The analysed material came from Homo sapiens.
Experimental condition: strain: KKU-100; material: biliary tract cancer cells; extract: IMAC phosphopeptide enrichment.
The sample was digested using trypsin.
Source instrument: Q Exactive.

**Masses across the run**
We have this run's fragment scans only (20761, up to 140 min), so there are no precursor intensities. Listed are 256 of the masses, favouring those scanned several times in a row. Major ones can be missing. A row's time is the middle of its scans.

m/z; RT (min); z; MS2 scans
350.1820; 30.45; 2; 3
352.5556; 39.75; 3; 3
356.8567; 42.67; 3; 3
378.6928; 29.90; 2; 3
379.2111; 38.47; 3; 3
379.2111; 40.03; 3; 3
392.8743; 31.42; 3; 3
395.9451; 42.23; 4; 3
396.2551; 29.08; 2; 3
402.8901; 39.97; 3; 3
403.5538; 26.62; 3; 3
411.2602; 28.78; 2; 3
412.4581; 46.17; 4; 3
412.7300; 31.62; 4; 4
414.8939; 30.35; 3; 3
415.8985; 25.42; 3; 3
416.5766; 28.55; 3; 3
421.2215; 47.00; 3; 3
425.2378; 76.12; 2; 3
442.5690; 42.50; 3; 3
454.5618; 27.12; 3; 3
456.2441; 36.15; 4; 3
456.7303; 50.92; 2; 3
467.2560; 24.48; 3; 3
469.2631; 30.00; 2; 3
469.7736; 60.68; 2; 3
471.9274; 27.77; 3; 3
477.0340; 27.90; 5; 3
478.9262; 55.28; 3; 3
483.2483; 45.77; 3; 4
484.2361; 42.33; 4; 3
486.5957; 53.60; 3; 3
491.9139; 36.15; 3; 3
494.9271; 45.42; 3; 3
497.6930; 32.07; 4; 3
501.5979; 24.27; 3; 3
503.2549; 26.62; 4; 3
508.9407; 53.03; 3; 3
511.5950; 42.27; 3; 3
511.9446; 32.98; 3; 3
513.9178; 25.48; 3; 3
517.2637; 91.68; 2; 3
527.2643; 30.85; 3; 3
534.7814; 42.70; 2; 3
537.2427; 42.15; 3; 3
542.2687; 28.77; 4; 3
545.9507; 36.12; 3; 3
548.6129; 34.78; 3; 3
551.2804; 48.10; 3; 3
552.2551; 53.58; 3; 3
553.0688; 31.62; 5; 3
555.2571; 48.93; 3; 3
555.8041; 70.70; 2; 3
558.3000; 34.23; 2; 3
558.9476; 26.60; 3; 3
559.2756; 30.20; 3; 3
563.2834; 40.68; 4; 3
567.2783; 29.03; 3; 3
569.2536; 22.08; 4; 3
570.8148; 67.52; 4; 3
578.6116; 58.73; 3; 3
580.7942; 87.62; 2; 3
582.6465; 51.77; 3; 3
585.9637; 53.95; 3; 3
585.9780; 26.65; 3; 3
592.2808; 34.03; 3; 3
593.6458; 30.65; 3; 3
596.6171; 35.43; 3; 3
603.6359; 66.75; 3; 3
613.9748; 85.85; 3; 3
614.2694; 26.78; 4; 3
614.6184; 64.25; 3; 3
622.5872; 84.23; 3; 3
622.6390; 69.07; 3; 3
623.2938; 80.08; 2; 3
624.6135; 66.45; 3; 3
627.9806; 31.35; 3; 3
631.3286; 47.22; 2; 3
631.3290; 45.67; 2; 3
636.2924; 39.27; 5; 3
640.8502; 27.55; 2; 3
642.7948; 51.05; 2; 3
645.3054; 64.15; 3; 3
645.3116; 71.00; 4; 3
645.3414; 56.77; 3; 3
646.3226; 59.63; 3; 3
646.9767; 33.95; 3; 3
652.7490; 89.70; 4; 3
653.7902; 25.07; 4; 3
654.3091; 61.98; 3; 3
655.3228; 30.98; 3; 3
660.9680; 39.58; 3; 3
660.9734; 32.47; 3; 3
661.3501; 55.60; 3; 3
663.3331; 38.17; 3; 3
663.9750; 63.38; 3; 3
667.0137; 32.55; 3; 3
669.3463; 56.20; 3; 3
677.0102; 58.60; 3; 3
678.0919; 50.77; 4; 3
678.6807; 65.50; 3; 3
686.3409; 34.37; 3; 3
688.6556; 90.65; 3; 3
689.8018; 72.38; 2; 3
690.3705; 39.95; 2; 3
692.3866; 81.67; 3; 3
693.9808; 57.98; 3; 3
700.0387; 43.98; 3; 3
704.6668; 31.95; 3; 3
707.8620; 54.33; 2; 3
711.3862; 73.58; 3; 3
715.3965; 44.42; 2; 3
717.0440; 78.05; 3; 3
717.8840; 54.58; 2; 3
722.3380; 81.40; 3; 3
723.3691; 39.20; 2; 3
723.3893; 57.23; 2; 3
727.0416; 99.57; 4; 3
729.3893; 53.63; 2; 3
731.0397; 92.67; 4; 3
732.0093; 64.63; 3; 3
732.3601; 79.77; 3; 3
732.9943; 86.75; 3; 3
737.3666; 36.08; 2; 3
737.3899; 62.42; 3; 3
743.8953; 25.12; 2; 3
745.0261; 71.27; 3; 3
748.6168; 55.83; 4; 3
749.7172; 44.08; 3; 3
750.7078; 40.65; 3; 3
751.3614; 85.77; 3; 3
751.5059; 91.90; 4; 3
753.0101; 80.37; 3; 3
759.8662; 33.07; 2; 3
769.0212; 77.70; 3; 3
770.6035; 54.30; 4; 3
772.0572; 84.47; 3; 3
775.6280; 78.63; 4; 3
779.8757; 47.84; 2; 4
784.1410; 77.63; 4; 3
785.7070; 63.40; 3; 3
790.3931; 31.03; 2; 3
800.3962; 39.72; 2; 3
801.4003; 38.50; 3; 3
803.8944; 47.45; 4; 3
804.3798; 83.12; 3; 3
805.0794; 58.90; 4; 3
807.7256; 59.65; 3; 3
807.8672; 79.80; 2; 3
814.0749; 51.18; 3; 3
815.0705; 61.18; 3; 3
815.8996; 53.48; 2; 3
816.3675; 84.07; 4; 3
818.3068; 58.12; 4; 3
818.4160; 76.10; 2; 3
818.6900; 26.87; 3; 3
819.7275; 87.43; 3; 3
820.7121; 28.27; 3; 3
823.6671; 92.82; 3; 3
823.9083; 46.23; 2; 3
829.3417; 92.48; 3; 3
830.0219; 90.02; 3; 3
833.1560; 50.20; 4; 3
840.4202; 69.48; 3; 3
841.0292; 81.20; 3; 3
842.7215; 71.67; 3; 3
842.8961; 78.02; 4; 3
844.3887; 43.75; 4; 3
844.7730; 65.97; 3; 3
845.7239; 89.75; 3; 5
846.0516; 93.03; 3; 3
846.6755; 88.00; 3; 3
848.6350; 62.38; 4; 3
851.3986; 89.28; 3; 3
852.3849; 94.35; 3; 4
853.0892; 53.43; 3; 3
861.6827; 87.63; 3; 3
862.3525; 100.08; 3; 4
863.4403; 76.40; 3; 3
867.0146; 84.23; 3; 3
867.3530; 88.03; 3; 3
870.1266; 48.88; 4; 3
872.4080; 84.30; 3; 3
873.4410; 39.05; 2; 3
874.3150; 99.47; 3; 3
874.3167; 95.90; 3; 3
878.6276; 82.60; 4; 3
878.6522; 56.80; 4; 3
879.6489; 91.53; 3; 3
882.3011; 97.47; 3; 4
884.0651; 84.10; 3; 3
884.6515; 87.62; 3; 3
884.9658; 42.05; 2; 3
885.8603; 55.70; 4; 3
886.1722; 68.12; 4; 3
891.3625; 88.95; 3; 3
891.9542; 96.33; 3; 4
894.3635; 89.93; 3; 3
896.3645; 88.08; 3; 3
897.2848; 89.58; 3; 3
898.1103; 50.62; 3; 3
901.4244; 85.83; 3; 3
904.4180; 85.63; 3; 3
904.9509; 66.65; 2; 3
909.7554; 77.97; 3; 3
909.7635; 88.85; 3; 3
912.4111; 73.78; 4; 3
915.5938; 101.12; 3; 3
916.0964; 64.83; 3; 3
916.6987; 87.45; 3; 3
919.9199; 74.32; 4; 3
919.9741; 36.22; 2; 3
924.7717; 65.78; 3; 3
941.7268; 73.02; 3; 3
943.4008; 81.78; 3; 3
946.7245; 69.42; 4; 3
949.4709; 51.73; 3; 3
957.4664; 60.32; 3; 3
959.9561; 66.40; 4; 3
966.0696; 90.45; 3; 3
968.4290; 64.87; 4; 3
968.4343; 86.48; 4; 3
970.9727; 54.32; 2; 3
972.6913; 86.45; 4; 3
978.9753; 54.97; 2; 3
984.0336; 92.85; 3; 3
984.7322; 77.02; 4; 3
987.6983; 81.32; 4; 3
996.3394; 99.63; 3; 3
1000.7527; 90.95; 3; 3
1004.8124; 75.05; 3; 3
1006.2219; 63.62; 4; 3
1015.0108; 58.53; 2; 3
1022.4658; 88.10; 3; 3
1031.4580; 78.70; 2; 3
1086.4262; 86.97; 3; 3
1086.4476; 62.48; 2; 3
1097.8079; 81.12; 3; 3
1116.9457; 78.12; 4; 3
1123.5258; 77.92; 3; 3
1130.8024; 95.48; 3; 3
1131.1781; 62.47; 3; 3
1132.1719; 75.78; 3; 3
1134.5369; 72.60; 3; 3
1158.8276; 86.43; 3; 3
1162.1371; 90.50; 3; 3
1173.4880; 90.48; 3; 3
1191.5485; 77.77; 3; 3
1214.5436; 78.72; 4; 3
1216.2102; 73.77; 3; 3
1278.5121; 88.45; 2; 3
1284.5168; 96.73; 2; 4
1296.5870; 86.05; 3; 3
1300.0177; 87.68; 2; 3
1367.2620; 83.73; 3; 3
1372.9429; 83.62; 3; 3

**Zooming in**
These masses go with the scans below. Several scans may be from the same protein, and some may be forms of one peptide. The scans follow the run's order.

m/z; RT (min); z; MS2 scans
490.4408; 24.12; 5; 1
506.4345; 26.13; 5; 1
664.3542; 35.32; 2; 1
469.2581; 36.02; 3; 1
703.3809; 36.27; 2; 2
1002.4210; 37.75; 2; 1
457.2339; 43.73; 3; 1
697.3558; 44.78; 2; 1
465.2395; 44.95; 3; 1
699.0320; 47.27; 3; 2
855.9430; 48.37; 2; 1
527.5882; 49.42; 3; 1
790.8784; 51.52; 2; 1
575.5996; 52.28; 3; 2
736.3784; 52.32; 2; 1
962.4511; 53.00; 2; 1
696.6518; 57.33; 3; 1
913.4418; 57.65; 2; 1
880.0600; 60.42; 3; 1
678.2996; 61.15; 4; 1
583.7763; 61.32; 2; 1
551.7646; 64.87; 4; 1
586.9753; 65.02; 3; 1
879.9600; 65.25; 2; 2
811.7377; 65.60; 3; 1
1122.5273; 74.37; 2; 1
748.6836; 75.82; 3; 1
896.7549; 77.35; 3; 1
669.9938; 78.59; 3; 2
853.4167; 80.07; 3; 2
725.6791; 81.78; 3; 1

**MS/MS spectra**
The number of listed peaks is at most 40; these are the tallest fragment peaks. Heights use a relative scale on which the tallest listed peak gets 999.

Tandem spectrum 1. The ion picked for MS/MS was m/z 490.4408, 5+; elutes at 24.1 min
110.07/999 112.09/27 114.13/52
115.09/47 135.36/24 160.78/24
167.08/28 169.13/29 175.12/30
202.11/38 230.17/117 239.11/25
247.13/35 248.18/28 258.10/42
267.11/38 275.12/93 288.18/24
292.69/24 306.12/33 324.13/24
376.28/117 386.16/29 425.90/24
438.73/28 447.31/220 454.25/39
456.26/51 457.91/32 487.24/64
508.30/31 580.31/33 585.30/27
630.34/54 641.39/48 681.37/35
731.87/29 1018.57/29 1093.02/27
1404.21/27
Assigned peaks:
mz,ion
376.28,y1 +K[TMT6plex]
447.31,y2 +A
292.69,y3²⁺ +H
641.39,y4 +G
454.25,y6²⁺ +HE
630.34,b4-NH3
487.24,b7-H3PO4²⁺
585.30,b9-H3PO4²⁺
239.11,internal HE-CO
247.13,internal HH-CO
267.11,internal HE
275.12,internal HH
306.12,internal HEG-H2O
324.13,internal HEG
110.07,imm(H)
112.09,imm(R-NH3)
230.17,whole tag
Possible identities:
1. [TMT6plex]-SSSRPC[Carbamidomethyl]S[Phospho]PVHHHEGHAK[TMT6plex]: probable, 85%
2. another sequence or form: outside chance, 15%
Source protein: Ubiquitin carboxyl-terminal hydrolase 20 (USP20, Q9Y2K6)

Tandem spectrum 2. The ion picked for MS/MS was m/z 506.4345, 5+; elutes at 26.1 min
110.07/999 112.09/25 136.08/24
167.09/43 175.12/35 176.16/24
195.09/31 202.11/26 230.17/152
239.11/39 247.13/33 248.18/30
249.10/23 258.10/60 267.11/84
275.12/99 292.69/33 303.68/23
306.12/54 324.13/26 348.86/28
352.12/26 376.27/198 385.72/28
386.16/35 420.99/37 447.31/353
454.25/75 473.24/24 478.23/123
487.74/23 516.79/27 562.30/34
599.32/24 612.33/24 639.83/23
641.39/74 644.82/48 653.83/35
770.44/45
Assigned peaks:
mz,ion
376.27,y1 +K[TMT6plex]
447.31,y2 +A
292.69,y3²⁺ +H
641.39,y4 +G
770.44,y5 +E
385.72,y5²⁺
454.25,y6²⁺ +H
348.86,y7³⁺ +H
167.09,internal GH-CO
195.09,internal GH
239.11,internal HE-CO
247.13,internal HH-CO
249.10,internal HE-H2O
267.11,internal HE
275.12,internal HH
306.12,internal HEG-H2O
324.13,internal HEG
110.07,imm(H)
112.09,imm(R-NH3)
230.17,whole tag
Possible identities:
1. [TMT6plex]-S[Phospho]SSRPC[Carbamidomethyl]S[Phospho]PVHHHEGHAK[TMT6plex]: outside chance, 30%
2. [TMT6plex]-SSS[Phospho]RPC[Carbamidomethyl]S[Phospho]PVHHHEGHAK[TMT6plex]: outside chance, 20%
3. [TMT6plex]-SS[Phospho]SRPC[Carbamidomethyl]S[Phospho]PVHHHEGHAK[TMT6plex]: outside chance, 20%
4. [TMT6plex]-S[Phospho]SS[Phospho]RPC[Carbamidomethyl]SPVHHHEGHAK[TMT6plex]: outside chance, 5%
5. another sequence or form: outside chance, 25%
Too few site-determining ions to place the modification firmly.
Source protein: Ubiquitin carboxyl-terminal hydrolase 20 (USP20, Q9Y2K6), if the peptide is right

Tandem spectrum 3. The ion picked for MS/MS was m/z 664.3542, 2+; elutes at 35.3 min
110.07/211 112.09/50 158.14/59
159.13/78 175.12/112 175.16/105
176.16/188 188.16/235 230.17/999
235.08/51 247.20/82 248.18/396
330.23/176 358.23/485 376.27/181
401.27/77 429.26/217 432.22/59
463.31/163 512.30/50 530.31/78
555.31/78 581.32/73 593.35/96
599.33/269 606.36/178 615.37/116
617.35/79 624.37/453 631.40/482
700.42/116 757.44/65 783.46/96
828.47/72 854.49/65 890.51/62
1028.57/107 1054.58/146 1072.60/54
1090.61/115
Assigned peaks:
mz,ion
376.27,y1 +K[TMT6plex]
463.31,y2 +S
631.40,y4 +PA
358.23,b1 +[TMT6plex]-Q
429.26,b2 +A
530.31,b3 +T
700.42,y5-H3PO4
512.30,b3-H2O
599.33,b4-H3PO4
330.23,a1
401.27,a2
615.37,precursor-H3PO4²⁺
230.17,whole tag
Possible identities:
1. [TMT6plex]-QATS[Phospho]PASK[TMT6plex]: secure, 98%
Source protein: Nucleolar transcription factor 1 (UBTF, P17480)

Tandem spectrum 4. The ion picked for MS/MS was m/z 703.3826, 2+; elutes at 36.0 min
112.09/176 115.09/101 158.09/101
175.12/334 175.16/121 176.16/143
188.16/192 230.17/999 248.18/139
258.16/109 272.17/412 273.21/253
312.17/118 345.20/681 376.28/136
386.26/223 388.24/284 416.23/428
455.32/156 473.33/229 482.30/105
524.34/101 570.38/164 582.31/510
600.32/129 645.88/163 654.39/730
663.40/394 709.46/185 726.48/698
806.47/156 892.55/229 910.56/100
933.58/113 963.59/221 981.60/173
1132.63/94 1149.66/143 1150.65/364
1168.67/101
Assigned peaks:
mz,ion
175.12,y1 +R
272.17,y2 +P
726.48,y4 +PK[TMT6plex]
345.20,b1 +[TMT6plex]-D
416.23,b2 +A
158.09,y1-NH3
709.46,y4-NH3
892.55,y6-H3PO4
963.59,y7-H3PO4
482.30,y7-H3PO4²⁺
582.31,b4-H3PO4
388.24,a2
654.39,precursor-H3PO4²⁺
455.32,internal PK[TMT6plex]
112.09,imm(R-NH3)
230.17,whole tag
Possible identities:
1. [TMT6plex]-DAPS[Phospho]PK[TMT6plex]PR: secure, 99%
Source protein: Palmdelphin (PALMD, Q9NP74)

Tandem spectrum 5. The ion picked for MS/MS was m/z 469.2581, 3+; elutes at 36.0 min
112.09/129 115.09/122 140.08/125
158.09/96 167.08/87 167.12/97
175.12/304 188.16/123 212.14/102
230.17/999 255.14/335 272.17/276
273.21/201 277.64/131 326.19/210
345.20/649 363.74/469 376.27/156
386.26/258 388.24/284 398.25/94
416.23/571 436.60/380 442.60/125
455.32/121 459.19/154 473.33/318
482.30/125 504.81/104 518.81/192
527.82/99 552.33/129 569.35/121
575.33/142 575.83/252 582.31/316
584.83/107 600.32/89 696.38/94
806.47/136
Same neutral mass as scan 4, in a different charge state and at about the same time. Shared peaks include scan 4's b1, b2, y1 and y2.
Assigned peaks:
mz,ion
175.12,y1 +R
272.17,y2 +P
363.74,y4²⁺ +PK[TMT6plex]
345.20,b1 +[TMT6plex]-D
416.23,b2 +A
158.09,y1-NH3
255.14,y2-NH3
398.25,y5-H3PO4²⁺
482.30,y7-H3PO4²⁺
582.31,b4-H3PO4
518.81,b6-H3PO4²⁺
388.24,a2
436.60,precursor-H3PO4³⁺
455.32,internal PK[TMT6plex]
112.09,imm(R-NH3)
230.17,whole tag
Possible identities:
1. [TMT6plex]-DAPS[Phospho]PK[TMT6plex]PR: secure, 99%
Source protein: Palmdelphin (PALMD, Q9NP74)

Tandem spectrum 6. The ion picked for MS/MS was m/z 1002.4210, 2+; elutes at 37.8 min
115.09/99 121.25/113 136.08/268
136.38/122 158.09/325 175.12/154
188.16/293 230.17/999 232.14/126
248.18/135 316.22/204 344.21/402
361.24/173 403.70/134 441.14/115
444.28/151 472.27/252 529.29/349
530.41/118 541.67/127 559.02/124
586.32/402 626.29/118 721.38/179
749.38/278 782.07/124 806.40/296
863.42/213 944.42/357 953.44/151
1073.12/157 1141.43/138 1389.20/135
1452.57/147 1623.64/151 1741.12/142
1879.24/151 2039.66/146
Assigned peaks:
mz,ion
175.12,y1 +R
232.14,y2 +G
626.29,y6
1141.43,y11
344.21,b1 +[TMT6plex]-N
472.27,b2 +Q
529.29,b3 +G
586.32,b4 +G
749.38,b5 +Y
806.40,b6 +G
863.42,b7 +G
158.09,y1-NH3
316.22,a1
444.28,a2
721.38,a5
953.44,precursor-H3PO4²⁺
136.08,imm(Y)
230.17,whole tag
Possible identities:
1. [TMT6plex]-NQGGYGGSSSSS[Phospho]SYGSGR: outside chance, 25%
2. [TMT6plex]-NQGGYGGSS[Phospho]SSSSYGSGR: outside chance, 20%
3. [TMT6plex]-NQGGYGGSSS[Phospho]SSSYGSGR: outside chance, 15%
4. [TMT6plex]-NQGGYGGS[Phospho]SSSSSYGSGR: outside chance, 15%
5. another sequence or form: outside chance, 25%
Too few site-determining ions to place the modification firmly.
Source protein: Heterogeneous nuclear ribonucleoprotein A1 (HNRNPA1, P09651) (or a close relative), if the peptide is right

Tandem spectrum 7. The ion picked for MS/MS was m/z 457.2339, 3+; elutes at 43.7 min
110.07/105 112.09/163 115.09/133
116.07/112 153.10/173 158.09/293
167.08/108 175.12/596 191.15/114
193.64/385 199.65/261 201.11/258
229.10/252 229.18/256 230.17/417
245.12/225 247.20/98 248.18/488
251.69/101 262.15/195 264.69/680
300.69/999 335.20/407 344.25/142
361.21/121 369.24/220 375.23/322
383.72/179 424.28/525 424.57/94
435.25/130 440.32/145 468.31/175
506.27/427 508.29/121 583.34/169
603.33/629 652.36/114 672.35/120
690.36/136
Assigned peaks:
mz,ion
175.12,y1 +R
262.15,y2 +S
375.23,y3 +L
506.27,y4 +M
603.33,y5 +P
193.64,b1²⁺ +[TMT6plex]-R
300.69,b3²⁺ +VD
158.09,y1-NH3
245.12,y2-NH3
672.35,y6-H3PO4
468.31,b2-NH3
583.34,b3-NH3
335.20,b4-H3PO4²⁺
383.72,b5-H3PO4²⁺
424.57,precursor-H3PO4³⁺
201.11,internal PM-CO
229.10,internal PM
112.09,imm(R-NH3)
230.17,whole tag
Possible identities:
1. [TMT6plex]-RVDS[Phospho]PMLSR: secure, 99%
Source protein: Serine/threonine-protein kinase BRSK1 (BRSK1, Q8TDC3)

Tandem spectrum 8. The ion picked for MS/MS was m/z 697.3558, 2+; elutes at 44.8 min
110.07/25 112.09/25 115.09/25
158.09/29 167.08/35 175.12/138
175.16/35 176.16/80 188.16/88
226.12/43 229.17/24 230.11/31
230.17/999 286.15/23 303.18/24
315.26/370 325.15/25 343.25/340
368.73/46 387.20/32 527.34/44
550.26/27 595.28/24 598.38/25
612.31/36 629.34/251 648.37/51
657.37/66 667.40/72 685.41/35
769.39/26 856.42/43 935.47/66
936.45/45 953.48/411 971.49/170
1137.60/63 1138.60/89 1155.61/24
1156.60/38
Assigned peaks:
mz,ion
175.12,y1 +R
303.18,y2 +Q
629.34,y5 +PQT
343.25,b1 +[TMT6plex]-I
527.34,b3 +PS
598.38,b4 +A
158.09,y1-NH3
286.15,y2-NH3
387.20,y3-NH3
612.31,y5-NH3
769.39,y7-H3PO4
856.42,y8-H3PO4
953.48,y9-H3PO4
667.40,b5-H3PO4
315.26,a1
648.37,precursor-H3PO4²⁺
226.12,internal PQ
230.11,internal QT
112.09,imm(R-NH3)
230.17,whole tag
Possible identities:
1. [TMT6plex]-IPSAS[Phospho]PQTQR: secure, 99%
Source protein: Mitogen-activated protein kinase kinase kinase 1 (MAP3K1, Q13233)

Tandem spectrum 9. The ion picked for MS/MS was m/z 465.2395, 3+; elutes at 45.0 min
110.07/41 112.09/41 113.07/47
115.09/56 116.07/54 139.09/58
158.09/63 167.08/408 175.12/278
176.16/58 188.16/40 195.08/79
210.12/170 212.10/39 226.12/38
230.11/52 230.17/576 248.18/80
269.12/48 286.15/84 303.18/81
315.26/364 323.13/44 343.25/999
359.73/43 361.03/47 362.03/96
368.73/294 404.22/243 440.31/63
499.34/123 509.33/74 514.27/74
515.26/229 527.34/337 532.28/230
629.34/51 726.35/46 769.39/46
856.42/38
Same neutral mass as scan 8, in a different charge state and at about the same time. Recurring here: that scan's b1, b3, y1, y2 and y5.
Assigned peaks:
mz,ion
175.12,y1 +R
303.18,y2 +Q
404.22,y3 +T
532.28,y4 +Q
629.34,y5 +P
343.25,b1 +[TMT6plex]-I
440.31,b2 +P
527.34,b3 +S
158.09,y1-NH3
286.15,y2-NH3
514.27,y4-H2O
515.26,y4-NH3
769.39,y7-H3PO4
856.42,y8-H3PO4
509.33,b3-H2O
315.26,a1
499.34,a3
212.10,internal QT-H2O
226.12,internal PQ
230.11,internal QT
112.09,imm(R-NH3)
230.17,whole tag
Possible identities:
1. [TMT6plex]-IPSAS[Phospho]PQTQR: secure, 99%
Source protein: Mitogen-activated protein kinase kinase kinase 1 (MAP3K1, Q13233)

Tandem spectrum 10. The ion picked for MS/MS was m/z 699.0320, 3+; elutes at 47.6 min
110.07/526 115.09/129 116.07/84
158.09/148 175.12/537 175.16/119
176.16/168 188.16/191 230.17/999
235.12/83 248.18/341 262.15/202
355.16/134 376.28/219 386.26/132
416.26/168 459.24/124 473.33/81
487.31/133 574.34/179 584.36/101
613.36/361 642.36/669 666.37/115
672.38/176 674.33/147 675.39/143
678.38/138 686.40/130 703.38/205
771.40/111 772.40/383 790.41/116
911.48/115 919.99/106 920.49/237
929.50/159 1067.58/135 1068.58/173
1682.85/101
Assigned peaks:
mz,ion
175.12,y1 +R
416.26,y3 +QL
642.36,y5 +PE
771.40,y6 +E
613.36,y8²⁺ +PK[TMT6plex]
487.31,b2 +[Acetyl]-SK[TMT6plex]
574.34,b3 +S
703.38,b4 +E
158.09,y1-NH3
772.40,b5-H3PO4
678.38,b8-H3PO4²⁺
675.39,a4
666.37,precursor-H3PO4³⁺
355.16,internal PEQ
584.36,internal PK[TMT6plex]E
230.17,whole tag
Possible identities:
1. [Acetyl]-SK[TMT6plex]SES[Phospho]PK[TMT6plex]EPEQLR: secure, 99%
Source protein: Heterogeneous nuclear ribonucleoprotein A1 (HNRNPA1, P09651) (or a close relative)

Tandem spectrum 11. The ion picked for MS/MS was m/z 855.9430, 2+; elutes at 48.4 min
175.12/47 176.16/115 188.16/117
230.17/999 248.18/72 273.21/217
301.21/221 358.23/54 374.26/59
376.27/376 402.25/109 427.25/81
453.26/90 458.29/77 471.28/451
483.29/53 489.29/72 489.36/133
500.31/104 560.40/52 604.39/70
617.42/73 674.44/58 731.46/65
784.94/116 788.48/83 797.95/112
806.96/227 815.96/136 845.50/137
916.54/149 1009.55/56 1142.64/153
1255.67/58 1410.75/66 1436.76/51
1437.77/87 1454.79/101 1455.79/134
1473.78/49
Assigned peaks:
mz,ion
376.27,y1 +K[TMT6plex]
489.36,y2 +L
560.40,y3 +A
617.42,y4 +G
674.44,y5 +G
731.46,y6 +G
788.48,y7 +G
845.50,y8 +G
916.54,y9 +A
1142.64,y11 +PE
301.21,b1 +[TMT6plex]-A
402.25,b2 +T
471.28,b3-H3PO4
273.21,a1
374.26,a2
230.17,whole tag
Possible identities:
1. [TMT6plex]-ATS[Phospho]PEAGGGGGALK[TMT6plex]: secure, 99%
Source protein: Mitogen-activated protein kinase kinase kinase 1 (MAP3K1, Q13233)

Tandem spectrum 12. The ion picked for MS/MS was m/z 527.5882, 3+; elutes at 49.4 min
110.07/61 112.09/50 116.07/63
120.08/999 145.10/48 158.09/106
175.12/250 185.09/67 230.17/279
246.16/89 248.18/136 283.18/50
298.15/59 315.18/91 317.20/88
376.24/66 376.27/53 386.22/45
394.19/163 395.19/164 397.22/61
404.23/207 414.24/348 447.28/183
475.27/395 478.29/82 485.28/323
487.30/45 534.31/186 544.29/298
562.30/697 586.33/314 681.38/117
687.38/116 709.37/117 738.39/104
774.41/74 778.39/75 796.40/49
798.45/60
Assigned peaks:
mz,ion
175.12,y1 +R
246.16,y2 +A
317.20,b1 +[TMT6plex]-S
404.23,b2 +S
475.27,b3 +A
562.30,b4 +S
709.37,b5 +F
796.40,b6 +S
158.09,y1-NH3
315.18,y3-H3PO4
414.24,y4-H3PO4
485.28,y5-H3PO4
586.33,y6-H3PO4
687.38,y7-H3PO4
774.41,y8-H3PO4
386.22,b2-H2O
544.29,b4-H2O
778.39,b6-H2O
376.24,a2
447.28,a3
534.31,a4
681.38,a5
112.09,imm(R-NH3)
120.08,imm(F)
230.17,whole tag
Possible identities:
1. [TMT6plex]-SSASFSTTAVS[Phospho]AR: secure, 99%
Source protein: Syntaxin-binding protein 1 (STXBP1, P61764)

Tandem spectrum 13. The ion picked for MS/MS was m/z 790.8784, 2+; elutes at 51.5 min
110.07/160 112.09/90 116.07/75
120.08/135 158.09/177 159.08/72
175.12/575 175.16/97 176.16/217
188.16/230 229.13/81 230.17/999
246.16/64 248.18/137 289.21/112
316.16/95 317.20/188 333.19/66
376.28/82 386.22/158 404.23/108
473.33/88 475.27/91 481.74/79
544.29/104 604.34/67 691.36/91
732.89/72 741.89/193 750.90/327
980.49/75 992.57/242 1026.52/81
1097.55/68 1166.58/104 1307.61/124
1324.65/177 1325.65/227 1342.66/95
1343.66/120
The same neutral mass as scan 12, at another charge, but 2 min later. A modification may sit on another residue here, which would move the fragments between the two sites. The peaks in common include that scan's b1, b2, b3, y1 and y2.
Assigned peaks:
mz,ion
175.12,y1 +R
246.16,y2 +A
333.19,y3 +S
604.34,y6 +TAV
317.20,b1 +[TMT6plex]-S
404.23,b2 +S
475.27,b3 +A
158.09,y1-NH3
229.13,y2-NH3
316.16,y3-NH3
1166.58,y12-H3PO4
386.22,b2-H2O
544.29,b4-H3PO4
691.36,b5-H3PO4
980.49,b8-H3PO4
289.21,a1
741.89,precursor-H3PO4²⁺
112.09,imm(R-NH3)
120.08,imm(F)
230.17,whole tag
Possible identities:
1. [TMT6plex]-SSAS[Phospho]FSTTAVSAR: favoured, 75%
2. [TMT6plex]-SSASFS[Phospho]TTAVSAR: outside chance, 10%
3. [TMT6plex]-SSASFST[Phospho]TAVSAR: outside chance, 10%
Too few site-determining ions to place the modification firmly.
Source protein: Syntaxin-binding protein 1 (STXBP1, P61764)

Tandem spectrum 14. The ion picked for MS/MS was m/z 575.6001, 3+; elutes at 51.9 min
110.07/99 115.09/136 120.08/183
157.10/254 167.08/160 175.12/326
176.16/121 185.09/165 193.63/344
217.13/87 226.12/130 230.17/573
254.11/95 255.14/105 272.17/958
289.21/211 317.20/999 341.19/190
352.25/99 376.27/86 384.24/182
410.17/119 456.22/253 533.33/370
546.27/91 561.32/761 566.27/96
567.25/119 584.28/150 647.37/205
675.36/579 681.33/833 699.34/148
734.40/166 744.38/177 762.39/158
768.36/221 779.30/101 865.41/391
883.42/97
Assigned peaks:
mz,ion
175.12,y1 +R
272.17,y2 +P
779.30,y6
317.20,b1 +[TMT6plex]-S
561.32,b3 +PF
675.36,b4 +N
762.39,b5 +S
255.14,y2-NH3
341.19,y3-H3PO4
456.22,y4-H3PO4
584.28,y5-H3PO4
681.33,y6-H3PO4
768.36,y7-H3PO4
865.41,y8-H3PO4
744.38,b5-H2O
289.21,a1
533.33,a3
647.37,a4
734.40,a5
157.10,internal SP-CO
167.08,internal SP-H2O
185.09,internal SP
226.12,internal PQ
120.08,imm(F)
230.17,whole tag
Possible identities:
1. [TMT6plex]-SPFNSPSPQDS[Phospho]PR: secure, 99%
Source protein: Nuclear factor 1 C-type (NFIC, P08651)

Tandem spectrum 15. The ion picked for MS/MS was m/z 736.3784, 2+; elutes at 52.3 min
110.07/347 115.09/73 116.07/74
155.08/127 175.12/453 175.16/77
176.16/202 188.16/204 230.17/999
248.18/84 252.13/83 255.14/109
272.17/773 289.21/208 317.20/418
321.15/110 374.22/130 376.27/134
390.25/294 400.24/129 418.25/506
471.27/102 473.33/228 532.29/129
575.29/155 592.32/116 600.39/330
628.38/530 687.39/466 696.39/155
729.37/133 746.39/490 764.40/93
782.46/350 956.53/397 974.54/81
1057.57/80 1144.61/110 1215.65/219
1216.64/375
Assigned peaks:
mz,ion
175.12,y1 +R
272.17,y2 +P
317.20,b1 +[TMT6plex]-S
418.25,b2 +T
628.38,b4 +PL
782.46,b6 +PG
255.14,y2-NH3
592.32,y6-H3PO4
746.39,y8-H3PO4
956.53,y10-H3PO4
1057.57,y11-H3PO4
400.24,b2-H2O
289.21,a1
390.25,a2
600.39,a4
687.39,precursor-H3PO4²⁺
155.08,internal PG
252.13,internal PGP
230.17,whole tag
Possible identities:
1. [TMT6plex]-STPLPGPPGS[Phospho]PR: secure, 99%
Source protein: Serine/threonine-protein kinase BRSK1 (BRSK1, Q8TDC3)

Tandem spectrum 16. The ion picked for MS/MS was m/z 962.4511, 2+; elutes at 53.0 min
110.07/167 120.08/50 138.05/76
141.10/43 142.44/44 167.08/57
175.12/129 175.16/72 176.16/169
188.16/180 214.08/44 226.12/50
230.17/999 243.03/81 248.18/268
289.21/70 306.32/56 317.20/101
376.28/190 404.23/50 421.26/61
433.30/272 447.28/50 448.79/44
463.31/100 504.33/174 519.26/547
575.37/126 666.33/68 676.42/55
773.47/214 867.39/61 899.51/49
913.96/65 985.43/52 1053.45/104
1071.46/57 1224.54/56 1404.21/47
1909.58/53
Assigned peaks:
mz,ion
376.28,y1 +K[TMT6plex]
433.30,y2 +G
504.33,y3 +A
575.37,y4 +A
676.42,y5 +T
773.47,y6 +P
317.20,b1 +[TMT6plex]-S
404.23,b2 +S
519.26,b3 +D
666.33,b4 +F
899.51,y8-H3PO4
1053.45,b8-H3PO4
289.21,a1
120.08,imm(F)
230.17,whole tag
Possible identities:
1. [TMT6plex]-SSDFTC[Carbamidomethyl]GS[Phospho]PTAAGK[TMT6plex]: probable, 90%
2. [TMT6plex]-SSDFT[Phospho]C[Carbamidomethyl]GSPTAAGK[TMT6plex]: outside chance, 5%
Too few site-determining ions to place the modification firmly.
Source protein: Calpastatin (CAST, P20810)

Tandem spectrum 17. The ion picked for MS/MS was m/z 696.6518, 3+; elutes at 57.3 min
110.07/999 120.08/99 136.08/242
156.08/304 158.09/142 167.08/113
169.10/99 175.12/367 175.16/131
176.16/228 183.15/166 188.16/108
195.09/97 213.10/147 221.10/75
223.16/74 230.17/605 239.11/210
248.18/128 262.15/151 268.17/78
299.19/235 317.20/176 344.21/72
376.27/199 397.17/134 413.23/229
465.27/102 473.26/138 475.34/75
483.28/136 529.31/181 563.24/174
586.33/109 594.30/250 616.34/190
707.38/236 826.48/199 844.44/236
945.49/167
Assigned peaks:
mz,ion
175.12,y1 +R
594.30,y5
707.38,y6 +L
844.44,y7 +H
945.49,y8 +T
397.17,b1 +[TMT6plex]-S[Phospho]
158.09,y1-NH3
483.28,b3-H3PO4
563.24,b3-H2O
221.10,internal HT-H2O
239.11,internal HT
110.07,imm(H)
120.08,imm(F)
136.08,imm(Y)
230.17,whole tag
Possible identities:
1. [TMT6plex]-S[Phospho]PSPFT[Phospho]HTHLAQGYR: favoured, 70%
2. [TMT6plex]-S[Phospho]PS[Phospho]PFTHTHLAQGYR: outside chance, 20%
3. [TMT6plex]-SPS[Phospho]PFT[Phospho]HTHLAQGYR: outside chance, 10%
Too few site-determining ions to place the modification firmly.
Source protein: Breast cancer type 1 susceptibility protein (BRCA1, P38398)

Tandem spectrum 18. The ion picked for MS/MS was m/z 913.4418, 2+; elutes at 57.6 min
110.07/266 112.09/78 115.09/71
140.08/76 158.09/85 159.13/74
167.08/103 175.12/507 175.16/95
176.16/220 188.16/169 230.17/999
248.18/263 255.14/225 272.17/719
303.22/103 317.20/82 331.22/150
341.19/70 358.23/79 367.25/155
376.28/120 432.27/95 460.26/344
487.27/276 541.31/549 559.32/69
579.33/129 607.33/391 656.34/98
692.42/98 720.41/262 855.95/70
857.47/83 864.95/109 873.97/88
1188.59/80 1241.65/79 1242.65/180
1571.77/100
Assigned peaks:
mz,ion
175.12,y1 +R
272.17,y2 +P
559.32,y5 +SLS
331.22,b1 +[TMT6plex]-T
460.26,b2 +E
607.33,b3 +F
720.41,b4 +L
857.47,b5 +H
158.09,y1-NH3
255.14,y2-NH3
341.19,y3-H2O
541.31,y5-H2O
656.34,y6-NH3
303.22,a1
432.27,a2
579.33,a3
692.42,a4
110.07,imm(H)
112.09,imm(R-NH3)
230.17,whole tag
Possible identities:
1. [TMT6plex]-TEFLHS[Phospho]QNSLSPR picked at isotope +1: uncertain, 55%
2. [TMT6plex]-TEFLHSQNSLS[Phospho]PR picked at isotope +1: outside chance, 30%
3. [TMT6plex]-TEFLHSQN[Deamidated]S[Phospho]LSPR: outside chance, 10%
Source protein: Signal-induced proliferation-associated protein 1 (SIPA1, Q96FS4)

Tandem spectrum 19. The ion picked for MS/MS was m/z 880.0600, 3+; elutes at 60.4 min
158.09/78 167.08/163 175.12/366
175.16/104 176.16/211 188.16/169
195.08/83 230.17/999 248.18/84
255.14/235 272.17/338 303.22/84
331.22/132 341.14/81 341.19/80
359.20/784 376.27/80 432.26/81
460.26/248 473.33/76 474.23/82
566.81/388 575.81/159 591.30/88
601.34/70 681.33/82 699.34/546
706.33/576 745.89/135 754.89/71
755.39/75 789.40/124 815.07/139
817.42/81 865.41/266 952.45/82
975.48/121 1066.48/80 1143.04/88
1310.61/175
Assigned peaks:
mz,ion
175.12,y1 +R
272.17,y2 +P
359.20,y3 +S
474.23,y4 +D
699.34,y6 +PQ
331.22,b1 +[TMT6plex]-T
460.26,b2 +E
591.30,b3 +M
706.33,b4 +D
158.09,y1-NH3
255.14,y2-NH3
341.19,y3-H2O
681.33,y6-H2O
865.41,y8-H3PO4
952.45,y9-H3PO4
1066.48,y10-H3PO4
566.81,b6-H3PO4²⁺
1310.61,b7-NH3
745.89,b9-H3PO4²⁺
789.40,b10-H3PO4²⁺
303.22,a1
432.26,a2
341.14,internal PQD
230.17,whole tag
Possible identities:
1. [TMT6plex]-TEMDK[TMT6plex]S[Phospho]PFNSPS[Phospho]PQDSPR: secure, 99%
Source protein: Nuclear factor 1 C-type (NFIC, P08651)

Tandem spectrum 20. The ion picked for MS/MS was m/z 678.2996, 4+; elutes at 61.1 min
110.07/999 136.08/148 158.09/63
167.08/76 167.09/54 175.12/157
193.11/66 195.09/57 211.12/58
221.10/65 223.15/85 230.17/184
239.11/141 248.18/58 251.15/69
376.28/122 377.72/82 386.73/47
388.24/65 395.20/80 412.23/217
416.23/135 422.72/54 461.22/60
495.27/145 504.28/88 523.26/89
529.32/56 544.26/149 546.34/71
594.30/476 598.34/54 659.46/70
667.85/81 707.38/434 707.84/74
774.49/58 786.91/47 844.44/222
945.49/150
Assigned peaks:
mz,ion
175.12,y1 +R
395.20,y3 +GY
523.26,y4 +Q
594.30,y5 +A
707.38,y6 +L
844.44,y7 +H
422.72,y7²⁺
945.49,y8 +T
416.23,b2 +[TMT6plex]-GE
529.32,b3 +L
158.09,y1-NH3
598.34,b4-H3PO4
377.72,b5-H3PO4²⁺
461.22,b6-H3PO4²⁺
388.24,a2
211.12,internal TH-CO
221.10,internal TH-H2O
223.15,internal HL-CO
239.11,internal TH
251.15,internal HL
110.07,imm(H)
136.08,imm(Y)
230.17,whole tag
Possible identities:
1. [TMT6plex]-GELS[Phospho]RS[Phospho]PS[Phospho]PFTHTHLAQGYR: uncertain, 55%
2. [TMT6plex]-GELS[Phospho]RS[Phospho]PSPFT[Phospho]HTHLAQGYR: outside chance, 35%
Too few site-determining ions to place the modification firmly.
Source protein: Breast cancer type 1 susceptibility protein (BRCA1, P38398)

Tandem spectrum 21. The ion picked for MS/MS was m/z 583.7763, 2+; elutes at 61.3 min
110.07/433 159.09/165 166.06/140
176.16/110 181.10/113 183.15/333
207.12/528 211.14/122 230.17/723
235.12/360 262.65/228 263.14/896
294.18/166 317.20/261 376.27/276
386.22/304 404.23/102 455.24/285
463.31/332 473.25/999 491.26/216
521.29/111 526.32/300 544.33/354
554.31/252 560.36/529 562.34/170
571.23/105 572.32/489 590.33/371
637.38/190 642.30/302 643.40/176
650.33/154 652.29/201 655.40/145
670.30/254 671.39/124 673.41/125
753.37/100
Assigned peaks:
mz,ion
263.14,y2 +PF
317.20,b1 +[TMT6plex]-S
404.23,b2 +S
571.23,b3 +S[Phospho]
670.30,b4 +V
386.22,b2-H2O
473.25,b3-H3PO4
572.32,b4-H3PO4
652.29,b4-H2O
642.30,a4
110.07,imm(H)
230.17,whole tag
Possible identities:
1. [TMT6plex]-SSS[Phospho]VPHPF: favoured, 65%
2. [TMT6plex]-SS[Phospho]SVPHPF: outside chance, 35%
Too few site-determining ions to place the modification firmly.
Source protein: Rho guanine nucleotide exchange factor 16 (ARHGEF16, Q5VV41)

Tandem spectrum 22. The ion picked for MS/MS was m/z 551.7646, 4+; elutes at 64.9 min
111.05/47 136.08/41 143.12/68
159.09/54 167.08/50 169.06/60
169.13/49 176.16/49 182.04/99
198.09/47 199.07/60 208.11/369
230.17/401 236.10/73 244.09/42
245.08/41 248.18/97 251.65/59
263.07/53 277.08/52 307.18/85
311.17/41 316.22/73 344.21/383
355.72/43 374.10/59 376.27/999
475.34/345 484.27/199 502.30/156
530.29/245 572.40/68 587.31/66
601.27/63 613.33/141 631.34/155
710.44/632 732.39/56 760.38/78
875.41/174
Assigned peaks:
mz,ion
376.27,y1 +K[TMT6plex]
475.34,y2 +V
572.40,y3 +P
344.21,b1 +[TMT6plex]-N
530.29,b2 +W
631.34,b3 +T
760.38,b4 +E
875.41,b5 +D
613.33,b3-H2O
316.22,a1
502.30,a2
732.39,a4
244.09,internal EGG
245.08,internal ED
263.07,internal DM[Oxidation]
277.08,internal M[Oxidation]E
159.09,imm(W)
230.17,whole tag
Possible identities:
1. [TMT6plex]-NWTEDM[Oxidation]EGGISS[Phospho]PVK[TMT6plex]: favoured, 80%
2. [TMT6plex]-NWTEDM[Oxidation]EGGIS[Phospho]SPVK[TMT6plex]: outside chance, 20%
Too few site-determining ions to place the modification firmly.
Source protein: Nuclear factor 1 C-type (NFIC, P08651)

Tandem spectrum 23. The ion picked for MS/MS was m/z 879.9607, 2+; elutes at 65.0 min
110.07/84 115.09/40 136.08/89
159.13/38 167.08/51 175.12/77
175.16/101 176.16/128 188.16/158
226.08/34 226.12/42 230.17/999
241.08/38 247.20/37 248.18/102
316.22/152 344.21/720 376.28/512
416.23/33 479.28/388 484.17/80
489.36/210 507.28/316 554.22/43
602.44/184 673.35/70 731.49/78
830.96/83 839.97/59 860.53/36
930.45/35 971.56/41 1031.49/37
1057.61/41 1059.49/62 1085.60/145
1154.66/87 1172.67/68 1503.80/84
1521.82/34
Assigned peaks:
mz,ion
376.28,y1 +K[TMT6plex]
489.36,y2 +I
602.44,y3 +L
731.49,y4 +E
860.53,y5 +E
344.21,b1 +[TMT6plex]-N
507.28,b2 +Y
971.56,y6-NH3
1057.61,y7-H3PO4
1154.66,y8-H3PO4
673.35,b4-H3PO4
930.45,b6-H3PO4
1059.49,b7-H3PO4
316.22,a1
479.28,a2
830.96,precursor-H3PO4²⁺
136.08,imm(Y)
230.17,whole tag
Possible identities:
1. [TMT6plex]-NYPS[Phospho]QEELIK[TMT6plex]: secure, 99%
Source protein: Breast cancer type 1 susceptibility protein (BRCA1, P38398)

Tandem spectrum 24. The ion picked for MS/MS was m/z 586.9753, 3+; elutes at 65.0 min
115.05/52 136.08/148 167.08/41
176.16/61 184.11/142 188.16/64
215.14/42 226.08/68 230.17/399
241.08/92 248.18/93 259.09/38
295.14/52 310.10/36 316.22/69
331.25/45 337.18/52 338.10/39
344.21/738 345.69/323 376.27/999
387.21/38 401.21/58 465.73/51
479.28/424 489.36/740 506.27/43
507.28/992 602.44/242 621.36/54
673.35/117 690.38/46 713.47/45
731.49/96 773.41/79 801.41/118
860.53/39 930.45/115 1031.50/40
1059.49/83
The same neutral mass as scan 23, at another charge and at about the same time. The peaks in common include scan 23's b1, b2, y1, y2, y3, y4 and y5.
Assigned peaks:
mz,ion
376.27,y1 +K[TMT6plex]
489.36,y2 +I
602.44,y3 +L
731.49,y4 +E
860.53,y5 +E
344.21,b1 +[TMT6plex]-N
507.28,b2 +Y
713.47,y4-H2O
673.35,b4-H3PO4
801.41,b5-H3PO4
930.45,b6-H3PO4
1059.49,b7-H3PO4
316.22,a1
479.28,a2
241.08,internal EE-H2O
259.09,internal EE
136.08,imm(Y)
230.17,whole tag
Possible identities:
1. [TMT6plex]-NYPS[Phospho]QEELIK[TMT6plex]: secure, 99%
Source protein: Breast cancer type 1 susceptibility protein (BRCA1, P38398)

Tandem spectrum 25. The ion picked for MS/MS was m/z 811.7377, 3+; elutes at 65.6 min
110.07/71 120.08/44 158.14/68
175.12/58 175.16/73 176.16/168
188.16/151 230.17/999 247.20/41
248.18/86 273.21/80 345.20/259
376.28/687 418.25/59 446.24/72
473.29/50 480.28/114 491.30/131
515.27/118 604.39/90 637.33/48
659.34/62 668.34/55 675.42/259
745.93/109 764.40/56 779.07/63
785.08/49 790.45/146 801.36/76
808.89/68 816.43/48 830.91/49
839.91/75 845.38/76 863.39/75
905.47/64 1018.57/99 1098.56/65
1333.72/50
Assigned peaks:
mz,ion
376.28,y1 +K[TMT6plex]
491.30,y2 +D
604.39,y3 +L
675.42,y4 +A
790.45,y5 +D
905.47,y6 +D
1018.57,y7 +L
745.93,y9²⁺ +K[TMT6plex]D
345.20,b1 +[TMT6plex]-D
446.24,b2 +T
473.29,y2-H2O
515.27,b3-H3PO4
845.38,b6-H3PO4
659.34,b8-H3PO4²⁺
830.91,b11-H3PO4²⁺
418.25,a2
779.07,precursor-H3PO4³⁺
230.17,whole tag
Possible identities:
1. [TMT6plex]-DTS[Phospho]QSDK[TMT6plex]DLDDALDK[TMT6plex]: favoured, 65%
2. [TMT6plex]-DTSQS[Phospho]DK[TMT6plex]DLDDALDK[TMT6plex]: outside chance, 30%
Too few site-determining ions to place the modification firmly.
Source protein: Calpastatin (CAST, P20810)

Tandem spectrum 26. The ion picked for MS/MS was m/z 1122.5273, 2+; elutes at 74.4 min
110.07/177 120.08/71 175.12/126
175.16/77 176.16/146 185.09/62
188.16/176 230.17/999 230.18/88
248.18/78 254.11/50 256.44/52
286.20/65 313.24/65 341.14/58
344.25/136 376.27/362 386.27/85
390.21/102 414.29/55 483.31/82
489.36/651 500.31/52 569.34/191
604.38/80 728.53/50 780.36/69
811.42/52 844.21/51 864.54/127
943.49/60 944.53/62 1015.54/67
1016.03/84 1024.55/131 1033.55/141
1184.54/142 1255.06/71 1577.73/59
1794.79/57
Assigned peaks:
mz,ion
376.27,y1 +K[TMT6plex]
489.36,y2 +L
604.38,y3 +D
864.54,y5 +FL
1577.73,y12
386.27,b1 +[TMT6plex]-R
500.31,b2 +N
780.36,y12-H2O²⁺
569.34,b3-H3PO4
943.49,b7-H3PO4
120.08,imm(F)
230.17,whole tag
Possible identities:
1. [TMT6plex]-RNS[Phospho]SEASS[Phospho]GDFLDLK[TMT6plex]: uncertain, 40%
2. [TMT6plex]-RNSSEAS[Phospho]S[Phospho]GDFLDLK[TMT6plex]: outside chance, 20%
3. [TMT6plex]-RNS[Phospho]SEAS[Phospho]SGDFLDLK[TMT6plex]: outside chance, 10%
4. [TMT6plex]-RNSS[Phospho]EASS[Phospho]GDFLDLK[TMT6plex]: outside chance, 10%
5. another sequence or form: outside chance, 20%
Too few site-determining ions to place the modification firmly.
Source protein: Jupiter microtubule associated homolog 1 (JPT1, Q9UK76), if the peptide is right

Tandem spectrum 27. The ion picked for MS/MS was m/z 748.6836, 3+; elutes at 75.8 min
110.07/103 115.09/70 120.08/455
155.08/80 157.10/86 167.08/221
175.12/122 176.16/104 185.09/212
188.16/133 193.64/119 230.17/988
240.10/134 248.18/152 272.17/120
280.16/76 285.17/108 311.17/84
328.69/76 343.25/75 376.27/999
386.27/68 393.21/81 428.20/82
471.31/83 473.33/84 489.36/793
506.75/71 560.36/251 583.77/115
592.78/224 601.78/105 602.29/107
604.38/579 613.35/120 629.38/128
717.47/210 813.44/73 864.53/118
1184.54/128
Assigned peaks:
mz,ion
376.27,y1 +K[TMT6plex]
489.36,y2 +L
604.38,y3 +D
717.47,y4 +L
864.53,y5 +F
386.27,b1 +[TMT6plex]-R
193.64,b1²⁺
285.17,b3-H3PO4²⁺
328.69,b4-H3PO4²⁺
393.21,b5-H3PO4²⁺
120.08,imm(F)
230.17,whole tag
Possible identities:
1. [TMT6plex]-RNS[Phospho]SEAS[Phospho]SGDFLDLK[TMT6plex]: uncertain, 45%
2. [TMT6plex]-RNS[Phospho]SEASS[Phospho]GDFLDLK[TMT6plex]: uncertain, 40%
3. [TMT6plex]-RNSS[Phospho]EAS[Phospho]SGDFLDLK[TMT6plex]: outside chance, 5%
Too few site-determining ions to place the modification firmly.
Source protein: Jupiter microtubule associated homolog 1 (JPT1, Q9UK76)

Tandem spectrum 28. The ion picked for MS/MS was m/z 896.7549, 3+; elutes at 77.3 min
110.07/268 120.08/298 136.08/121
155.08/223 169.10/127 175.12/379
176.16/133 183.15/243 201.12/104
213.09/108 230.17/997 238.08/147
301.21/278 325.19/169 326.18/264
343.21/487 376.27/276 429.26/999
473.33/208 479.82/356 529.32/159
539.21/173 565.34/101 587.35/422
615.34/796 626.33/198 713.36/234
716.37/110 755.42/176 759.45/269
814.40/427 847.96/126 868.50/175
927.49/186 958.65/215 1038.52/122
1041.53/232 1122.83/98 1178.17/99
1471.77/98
Assigned peaks:
mz,ion
175.12,y1 +R
343.21,y3 +PA
626.33,y6 +GPE
713.36,y7 +S
814.40,y8 +T
927.49,y9 +L
1041.53,y10 +N
301.21,b1 +[TMT6plex]-A
429.26,b2 +Q
615.34,b3 +W
326.18,y3-NH3
1038.52,b7-H3PO4
587.35,a3
155.08,internal GP
169.10,internal PA
325.19,internal PLN
230.17,whole tag
Possible identities:
1. [TMT6plex]-AQWPQS[Phospho]EDEGPLNLTSGPEPAR: secure, 99%
Source protein: Protein Wiz (WIZ, O95785)

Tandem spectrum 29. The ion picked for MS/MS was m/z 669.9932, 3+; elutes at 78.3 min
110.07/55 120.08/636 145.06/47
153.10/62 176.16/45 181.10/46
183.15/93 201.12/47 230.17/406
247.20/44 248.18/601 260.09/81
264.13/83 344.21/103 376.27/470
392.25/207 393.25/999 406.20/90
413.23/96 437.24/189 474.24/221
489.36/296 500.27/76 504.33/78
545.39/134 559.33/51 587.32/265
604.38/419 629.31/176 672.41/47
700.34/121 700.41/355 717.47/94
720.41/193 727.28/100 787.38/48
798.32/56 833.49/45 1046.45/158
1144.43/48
Assigned peaks:
mz,ion
376.27,y1 +K[TMT6plex]
489.36,y2 +L
604.38,y3 +D
717.47,y4 +L
344.21,b1 +[TMT6plex]-N
727.28,b4 +S[Phospho]SE
798.32,b5 +A
1144.43,b9
413.23,b2-H3PO4
500.27,b3-H3PO4
629.31,b4-H3PO4
700.34,b5-H3PO4
787.38,b6-H3PO4
1046.45,b9-H3PO4
260.09,internal SGD
120.08,imm(F)
230.17,whole tag
Possible identities:
1. [TMT6plex]-NS[Phospho]SEASSGDFLDLK[TMT6plex]: favoured, 75%
2. [TMT6plex]-NSS[Phospho]EASSGDFLDLK[TMT6plex]: outside chance, 25%
Too few site-determining ions to place the modification firmly.
Source protein: Jupiter microtubule associated homolog 1 (JPT1, Q9UK76)

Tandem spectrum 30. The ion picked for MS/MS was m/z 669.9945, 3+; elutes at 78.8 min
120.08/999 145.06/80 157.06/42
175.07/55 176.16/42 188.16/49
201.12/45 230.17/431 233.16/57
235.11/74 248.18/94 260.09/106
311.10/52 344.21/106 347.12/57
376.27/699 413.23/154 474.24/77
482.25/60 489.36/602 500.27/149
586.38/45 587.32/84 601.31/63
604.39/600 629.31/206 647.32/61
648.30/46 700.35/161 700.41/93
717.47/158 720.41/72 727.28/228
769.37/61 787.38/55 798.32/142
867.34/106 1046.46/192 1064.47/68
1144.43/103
Assigned peaks:
mz,ion
376.27,y1 +K[TMT6plex]
489.36,y2 +L
604.39,y3 +D
717.47,y4 +L
344.21,b1 +[TMT6plex]-N
727.28,b4 +S[Phospho]SE
798.32,b5 +A
1144.43,b9
586.38,y3-H2O
413.23,b2-H3PO4
500.27,b3-H3PO4
629.31,b4-H3PO4
700.35,b5-H3PO4
787.38,b6-H3PO4
867.34,b6-H2O
1046.46,b9-H3PO4
145.06,internal SG
157.06,internal SS-H2O
175.07,internal SS
260.09,internal SGD
347.12,internal SSGD
120.08,imm(F)
230.17,whole tag
Possible identities:
1. [TMT6plex]-NS[Phospho]SEASSGDFLDLK[TMT6plex]: probable, 85%
2. [TMT6plex]-NSS[Phospho]EASSGDFLDLK[TMT6plex]: outside chance, 10%
Too few site-determining ions to place the modification firmly.
Source protein: Jupiter microtubule associated homolog 1 (JPT1, Q9UK76)

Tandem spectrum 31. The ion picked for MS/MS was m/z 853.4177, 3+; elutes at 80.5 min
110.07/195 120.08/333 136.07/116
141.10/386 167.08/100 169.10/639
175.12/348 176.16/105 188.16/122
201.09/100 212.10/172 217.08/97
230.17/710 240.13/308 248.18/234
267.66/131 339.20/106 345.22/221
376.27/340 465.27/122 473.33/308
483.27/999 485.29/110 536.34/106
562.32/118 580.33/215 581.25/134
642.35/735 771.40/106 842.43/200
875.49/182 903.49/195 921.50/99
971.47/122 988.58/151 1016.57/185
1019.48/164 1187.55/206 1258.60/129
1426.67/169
Assigned peaks:
mz,ion
175.12,y1 +R
345.22,y3 +GL
642.35,y6 +PAE
771.40,y7 +E
842.43,y8 +A
971.47,y9 +E
1187.55,y11 +SE
1258.60,y12 +A
1426.67,y14 +PA
581.25,b3 +[TMT6plex]-PSS[Phospho]
1019.48,b7
483.27,b3-H3PO4
580.33,b4-H3PO4
921.50,b7-H3PO4
141.10,internal PA-CO
169.10,internal PA
201.09,internal EA
217.08,internal SE
240.13,internal PAA
120.08,imm(F)
230.17,whole tag
Possible identities:
1. [TMT6plex]-PSS[Phospho]PPPFLPAASEEAEPAEGLR: favoured, 80%
2. [TMT6plex]-PS[Phospho]SPPPFLPAASEEAEPAEGLR: outside chance, 20%
Too few site-determining ions to place the modification firmly.
Source protein: Taperin (TPRN, Q4KMQ1)

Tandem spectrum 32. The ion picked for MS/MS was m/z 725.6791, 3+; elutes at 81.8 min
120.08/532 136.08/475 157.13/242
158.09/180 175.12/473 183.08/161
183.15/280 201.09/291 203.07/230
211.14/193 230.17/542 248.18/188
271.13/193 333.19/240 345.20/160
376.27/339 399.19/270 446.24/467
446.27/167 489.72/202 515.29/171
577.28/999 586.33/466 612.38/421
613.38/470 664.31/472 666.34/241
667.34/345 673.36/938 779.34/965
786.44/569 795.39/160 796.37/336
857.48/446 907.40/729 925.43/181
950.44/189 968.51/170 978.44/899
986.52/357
Assigned peaks:
mz,ion
175.12,y1 +R
333.19,y3 +GT
446.27,y4 +L
345.20,b1 +[TMT6plex]-D
446.24,b2 +T
577.28,b3 +M
664.31,b4 +S
779.34,b5 +D
907.40,b6 +Q
978.44,b7 +A
158.09,y1-NH3
515.29,y5-H3PO4
586.33,y6-H3PO4
673.36,y7-H3PO4
786.44,y8-H3PO4
857.48,y9-H3PO4
986.52,y10-H3PO4
950.44,a7
183.08,internal EA-H2O
201.09,internal EA
203.07,internal SD
230.17,whole tag
Possible identities:
1. [TMT6plex]-DTMSDQALEALSAS[Phospho]LGTR: secure, 98%
Source protein: Calpastatin (CAST, P20810)

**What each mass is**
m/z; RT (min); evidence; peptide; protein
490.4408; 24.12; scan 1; [TMT6plex]-SSSRPC[Carbamidomethyl]S[Phospho]PVHHHEGHAK[TMT6plex]; USP20
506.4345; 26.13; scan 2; [TMT6plex]-S[Phospho]SSRPC[Carbamidomethyl]S[Phospho]PVHHHEGHAK[TMT6plex] (only a guess); USP20, if the peptide is right
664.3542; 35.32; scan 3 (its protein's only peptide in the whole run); [TMT6plex]-QATS[Phospho]PASK[TMT6plex]; UBTF (rests on one peptide)
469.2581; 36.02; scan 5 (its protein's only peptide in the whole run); [TMT6plex]-DAPS[Phospho]PK[TMT6plex]PR; PALMD (rests on one peptide)
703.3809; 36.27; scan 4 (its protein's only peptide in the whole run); [TMT6plex]-DAPS[Phospho]PK[TMT6plex]PR; PALMD (rests on one peptide)
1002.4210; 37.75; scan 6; [TMT6plex]-NQGGYGGSSSSS[Phospho]SYGSGR (only a guess); HNRNPA1 (or a close relative), if the peptide is right
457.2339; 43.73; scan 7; [TMT6plex]-RVDS[Phospho]PMLSR; BRSK1
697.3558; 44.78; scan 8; [TMT6plex]-IPSAS[Phospho]PQTQR; MAP3K1
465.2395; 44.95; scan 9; [TMT6plex]-IPSAS[Phospho]PQTQR; MAP3K1
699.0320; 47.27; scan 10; [Acetyl]-SK[TMT6plex]SES[Phospho]PK[TMT6plex]EPEQLR; HNRNPA1 (or a close relative)
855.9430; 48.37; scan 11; [TMT6plex]-ATS[Phospho]PEAGGGGGALK[TMT6plex]; MAP3K1
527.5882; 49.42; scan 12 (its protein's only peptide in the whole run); [TMT6plex]-SSASFSTTAVS[Phospho]AR; STXBP1 (rests on one peptide)
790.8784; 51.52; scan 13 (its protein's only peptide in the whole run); [TMT6plex]-SSAS[Phospho]FSTTAVSAR (site uncertain); STXBP1 (rests on one peptide)
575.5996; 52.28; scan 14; [TMT6plex]-SPFNSPSPQDS[Phospho]PR; NFIC
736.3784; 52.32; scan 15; [TMT6plex]-STPLPGPPGS[Phospho]PR; BRSK1
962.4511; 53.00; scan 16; [TMT6plex]-SSDFTC[Carbamidomethyl]GS[Phospho]PTAAGK[TMT6plex] (site uncertain); CAST
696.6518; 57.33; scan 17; [TMT6plex]-S[Phospho]PSPFT[Phospho]HTHLAQGYR (site uncertain); BRCA1
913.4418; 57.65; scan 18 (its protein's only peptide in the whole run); [TMT6plex]-TEFLHS[Phospho]QNSLSPR picked at isotope +1 (modification uncertain); SIPA1 (rests on one peptide)
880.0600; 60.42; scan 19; [TMT6plex]-TEMDK[TMT6plex]S[Phospho]PFNSPS[Phospho]PQDSPR; NFIC
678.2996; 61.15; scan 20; [TMT6plex]-GELS[Phospho]RS[Phospho]PS[Phospho]PFTHTHLAQGYR (site uncertain); BRCA1
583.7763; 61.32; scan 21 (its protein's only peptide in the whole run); [TMT6plex]-SSS[Phospho]VPHPF (site uncertain); ARHGEF16 (rests on one peptide)
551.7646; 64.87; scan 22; [TMT6plex]-NWTEDM[Oxidation]EGGISS[Phospho]PVK[TMT6plex] (site uncertain); NFIC
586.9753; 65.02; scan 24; [TMT6plex]-NYPS[Phospho]QEELIK[TMT6plex]; BRCA1
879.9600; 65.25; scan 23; [TMT6plex]-NYPS[Phospho]QEELIK[TMT6plex]; BRCA1
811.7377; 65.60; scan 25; [TMT6plex]-DTS[Phospho]QSDK[TMT6plex]DLDDALDK[TMT6plex] (site uncertain); CAST
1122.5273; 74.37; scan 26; [TMT6plex]-RNS[Phospho]SEASS[Phospho]GDFLDLK[TMT6plex] (only a guess); JPT1, if the peptide is right
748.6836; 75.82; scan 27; [TMT6plex]-RNS[Phospho]SEAS[Phospho]SGDFLDLK[TMT6plex] (site uncertain); JPT1
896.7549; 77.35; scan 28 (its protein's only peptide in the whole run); [TMT6plex]-AQWPQS[Phospho]EDEGPLNLTSGPEPAR; WIZ (rests on one peptide)
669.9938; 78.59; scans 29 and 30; [TMT6plex]-NS[Phospho]SEASSGDFLDLK[TMT6plex] (site uncertain); JPT1
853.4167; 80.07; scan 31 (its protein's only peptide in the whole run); [TMT6plex]-PSS[Phospho]PPPFLPAASEEAEPAEGLR (site uncertain); TPRN (rests on one peptide)
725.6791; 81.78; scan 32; [TMT6plex]-DTMSDQALEALSAS[Phospho]LGTR; CAST

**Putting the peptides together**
- Scans 7 and 15: 2 peptides of Serine/threonine-protein kinase BRSK1 (BRSK1, Q8TDC3). These scans cover residues 381-389 and 499-510 of its 778 residues.
- Scans 8, 9 and 11: 2 peptides of Mitogen-activated protein kinase kinase kinase 1 (MAP3K1, Q13233). These scans cover residues 19-32 and 1014-1023 of its 1512 residues.
- Scans 14, 19 and 22: 3 peptides of Nuclear factor 1 C-type (NFIC, P08651). These scans cover residues 312-326 and 328-345 of its 508 residues.
- Scans 16, 25 and 32: 3 peptides of Calpastatin (CAST, P20810). These scans cover residues 236-249, 284-301 and 559-573 of its 708 residues.
- Scans 17, 20, 23 and 24: 3 peptides of Breast cancer type 1 susceptibility protein (BRCA1, P38398). These scans cover residues 1184-1203 and 1521-1530 of its 1863 residues.
- Scans 27, 29 and 30: 2 peptides of Jupiter microtubule associated homolog 1 (JPT1, Q9UK76). These scans cover residues 85-99 of its 154 residues. Scan 26 may belong here too.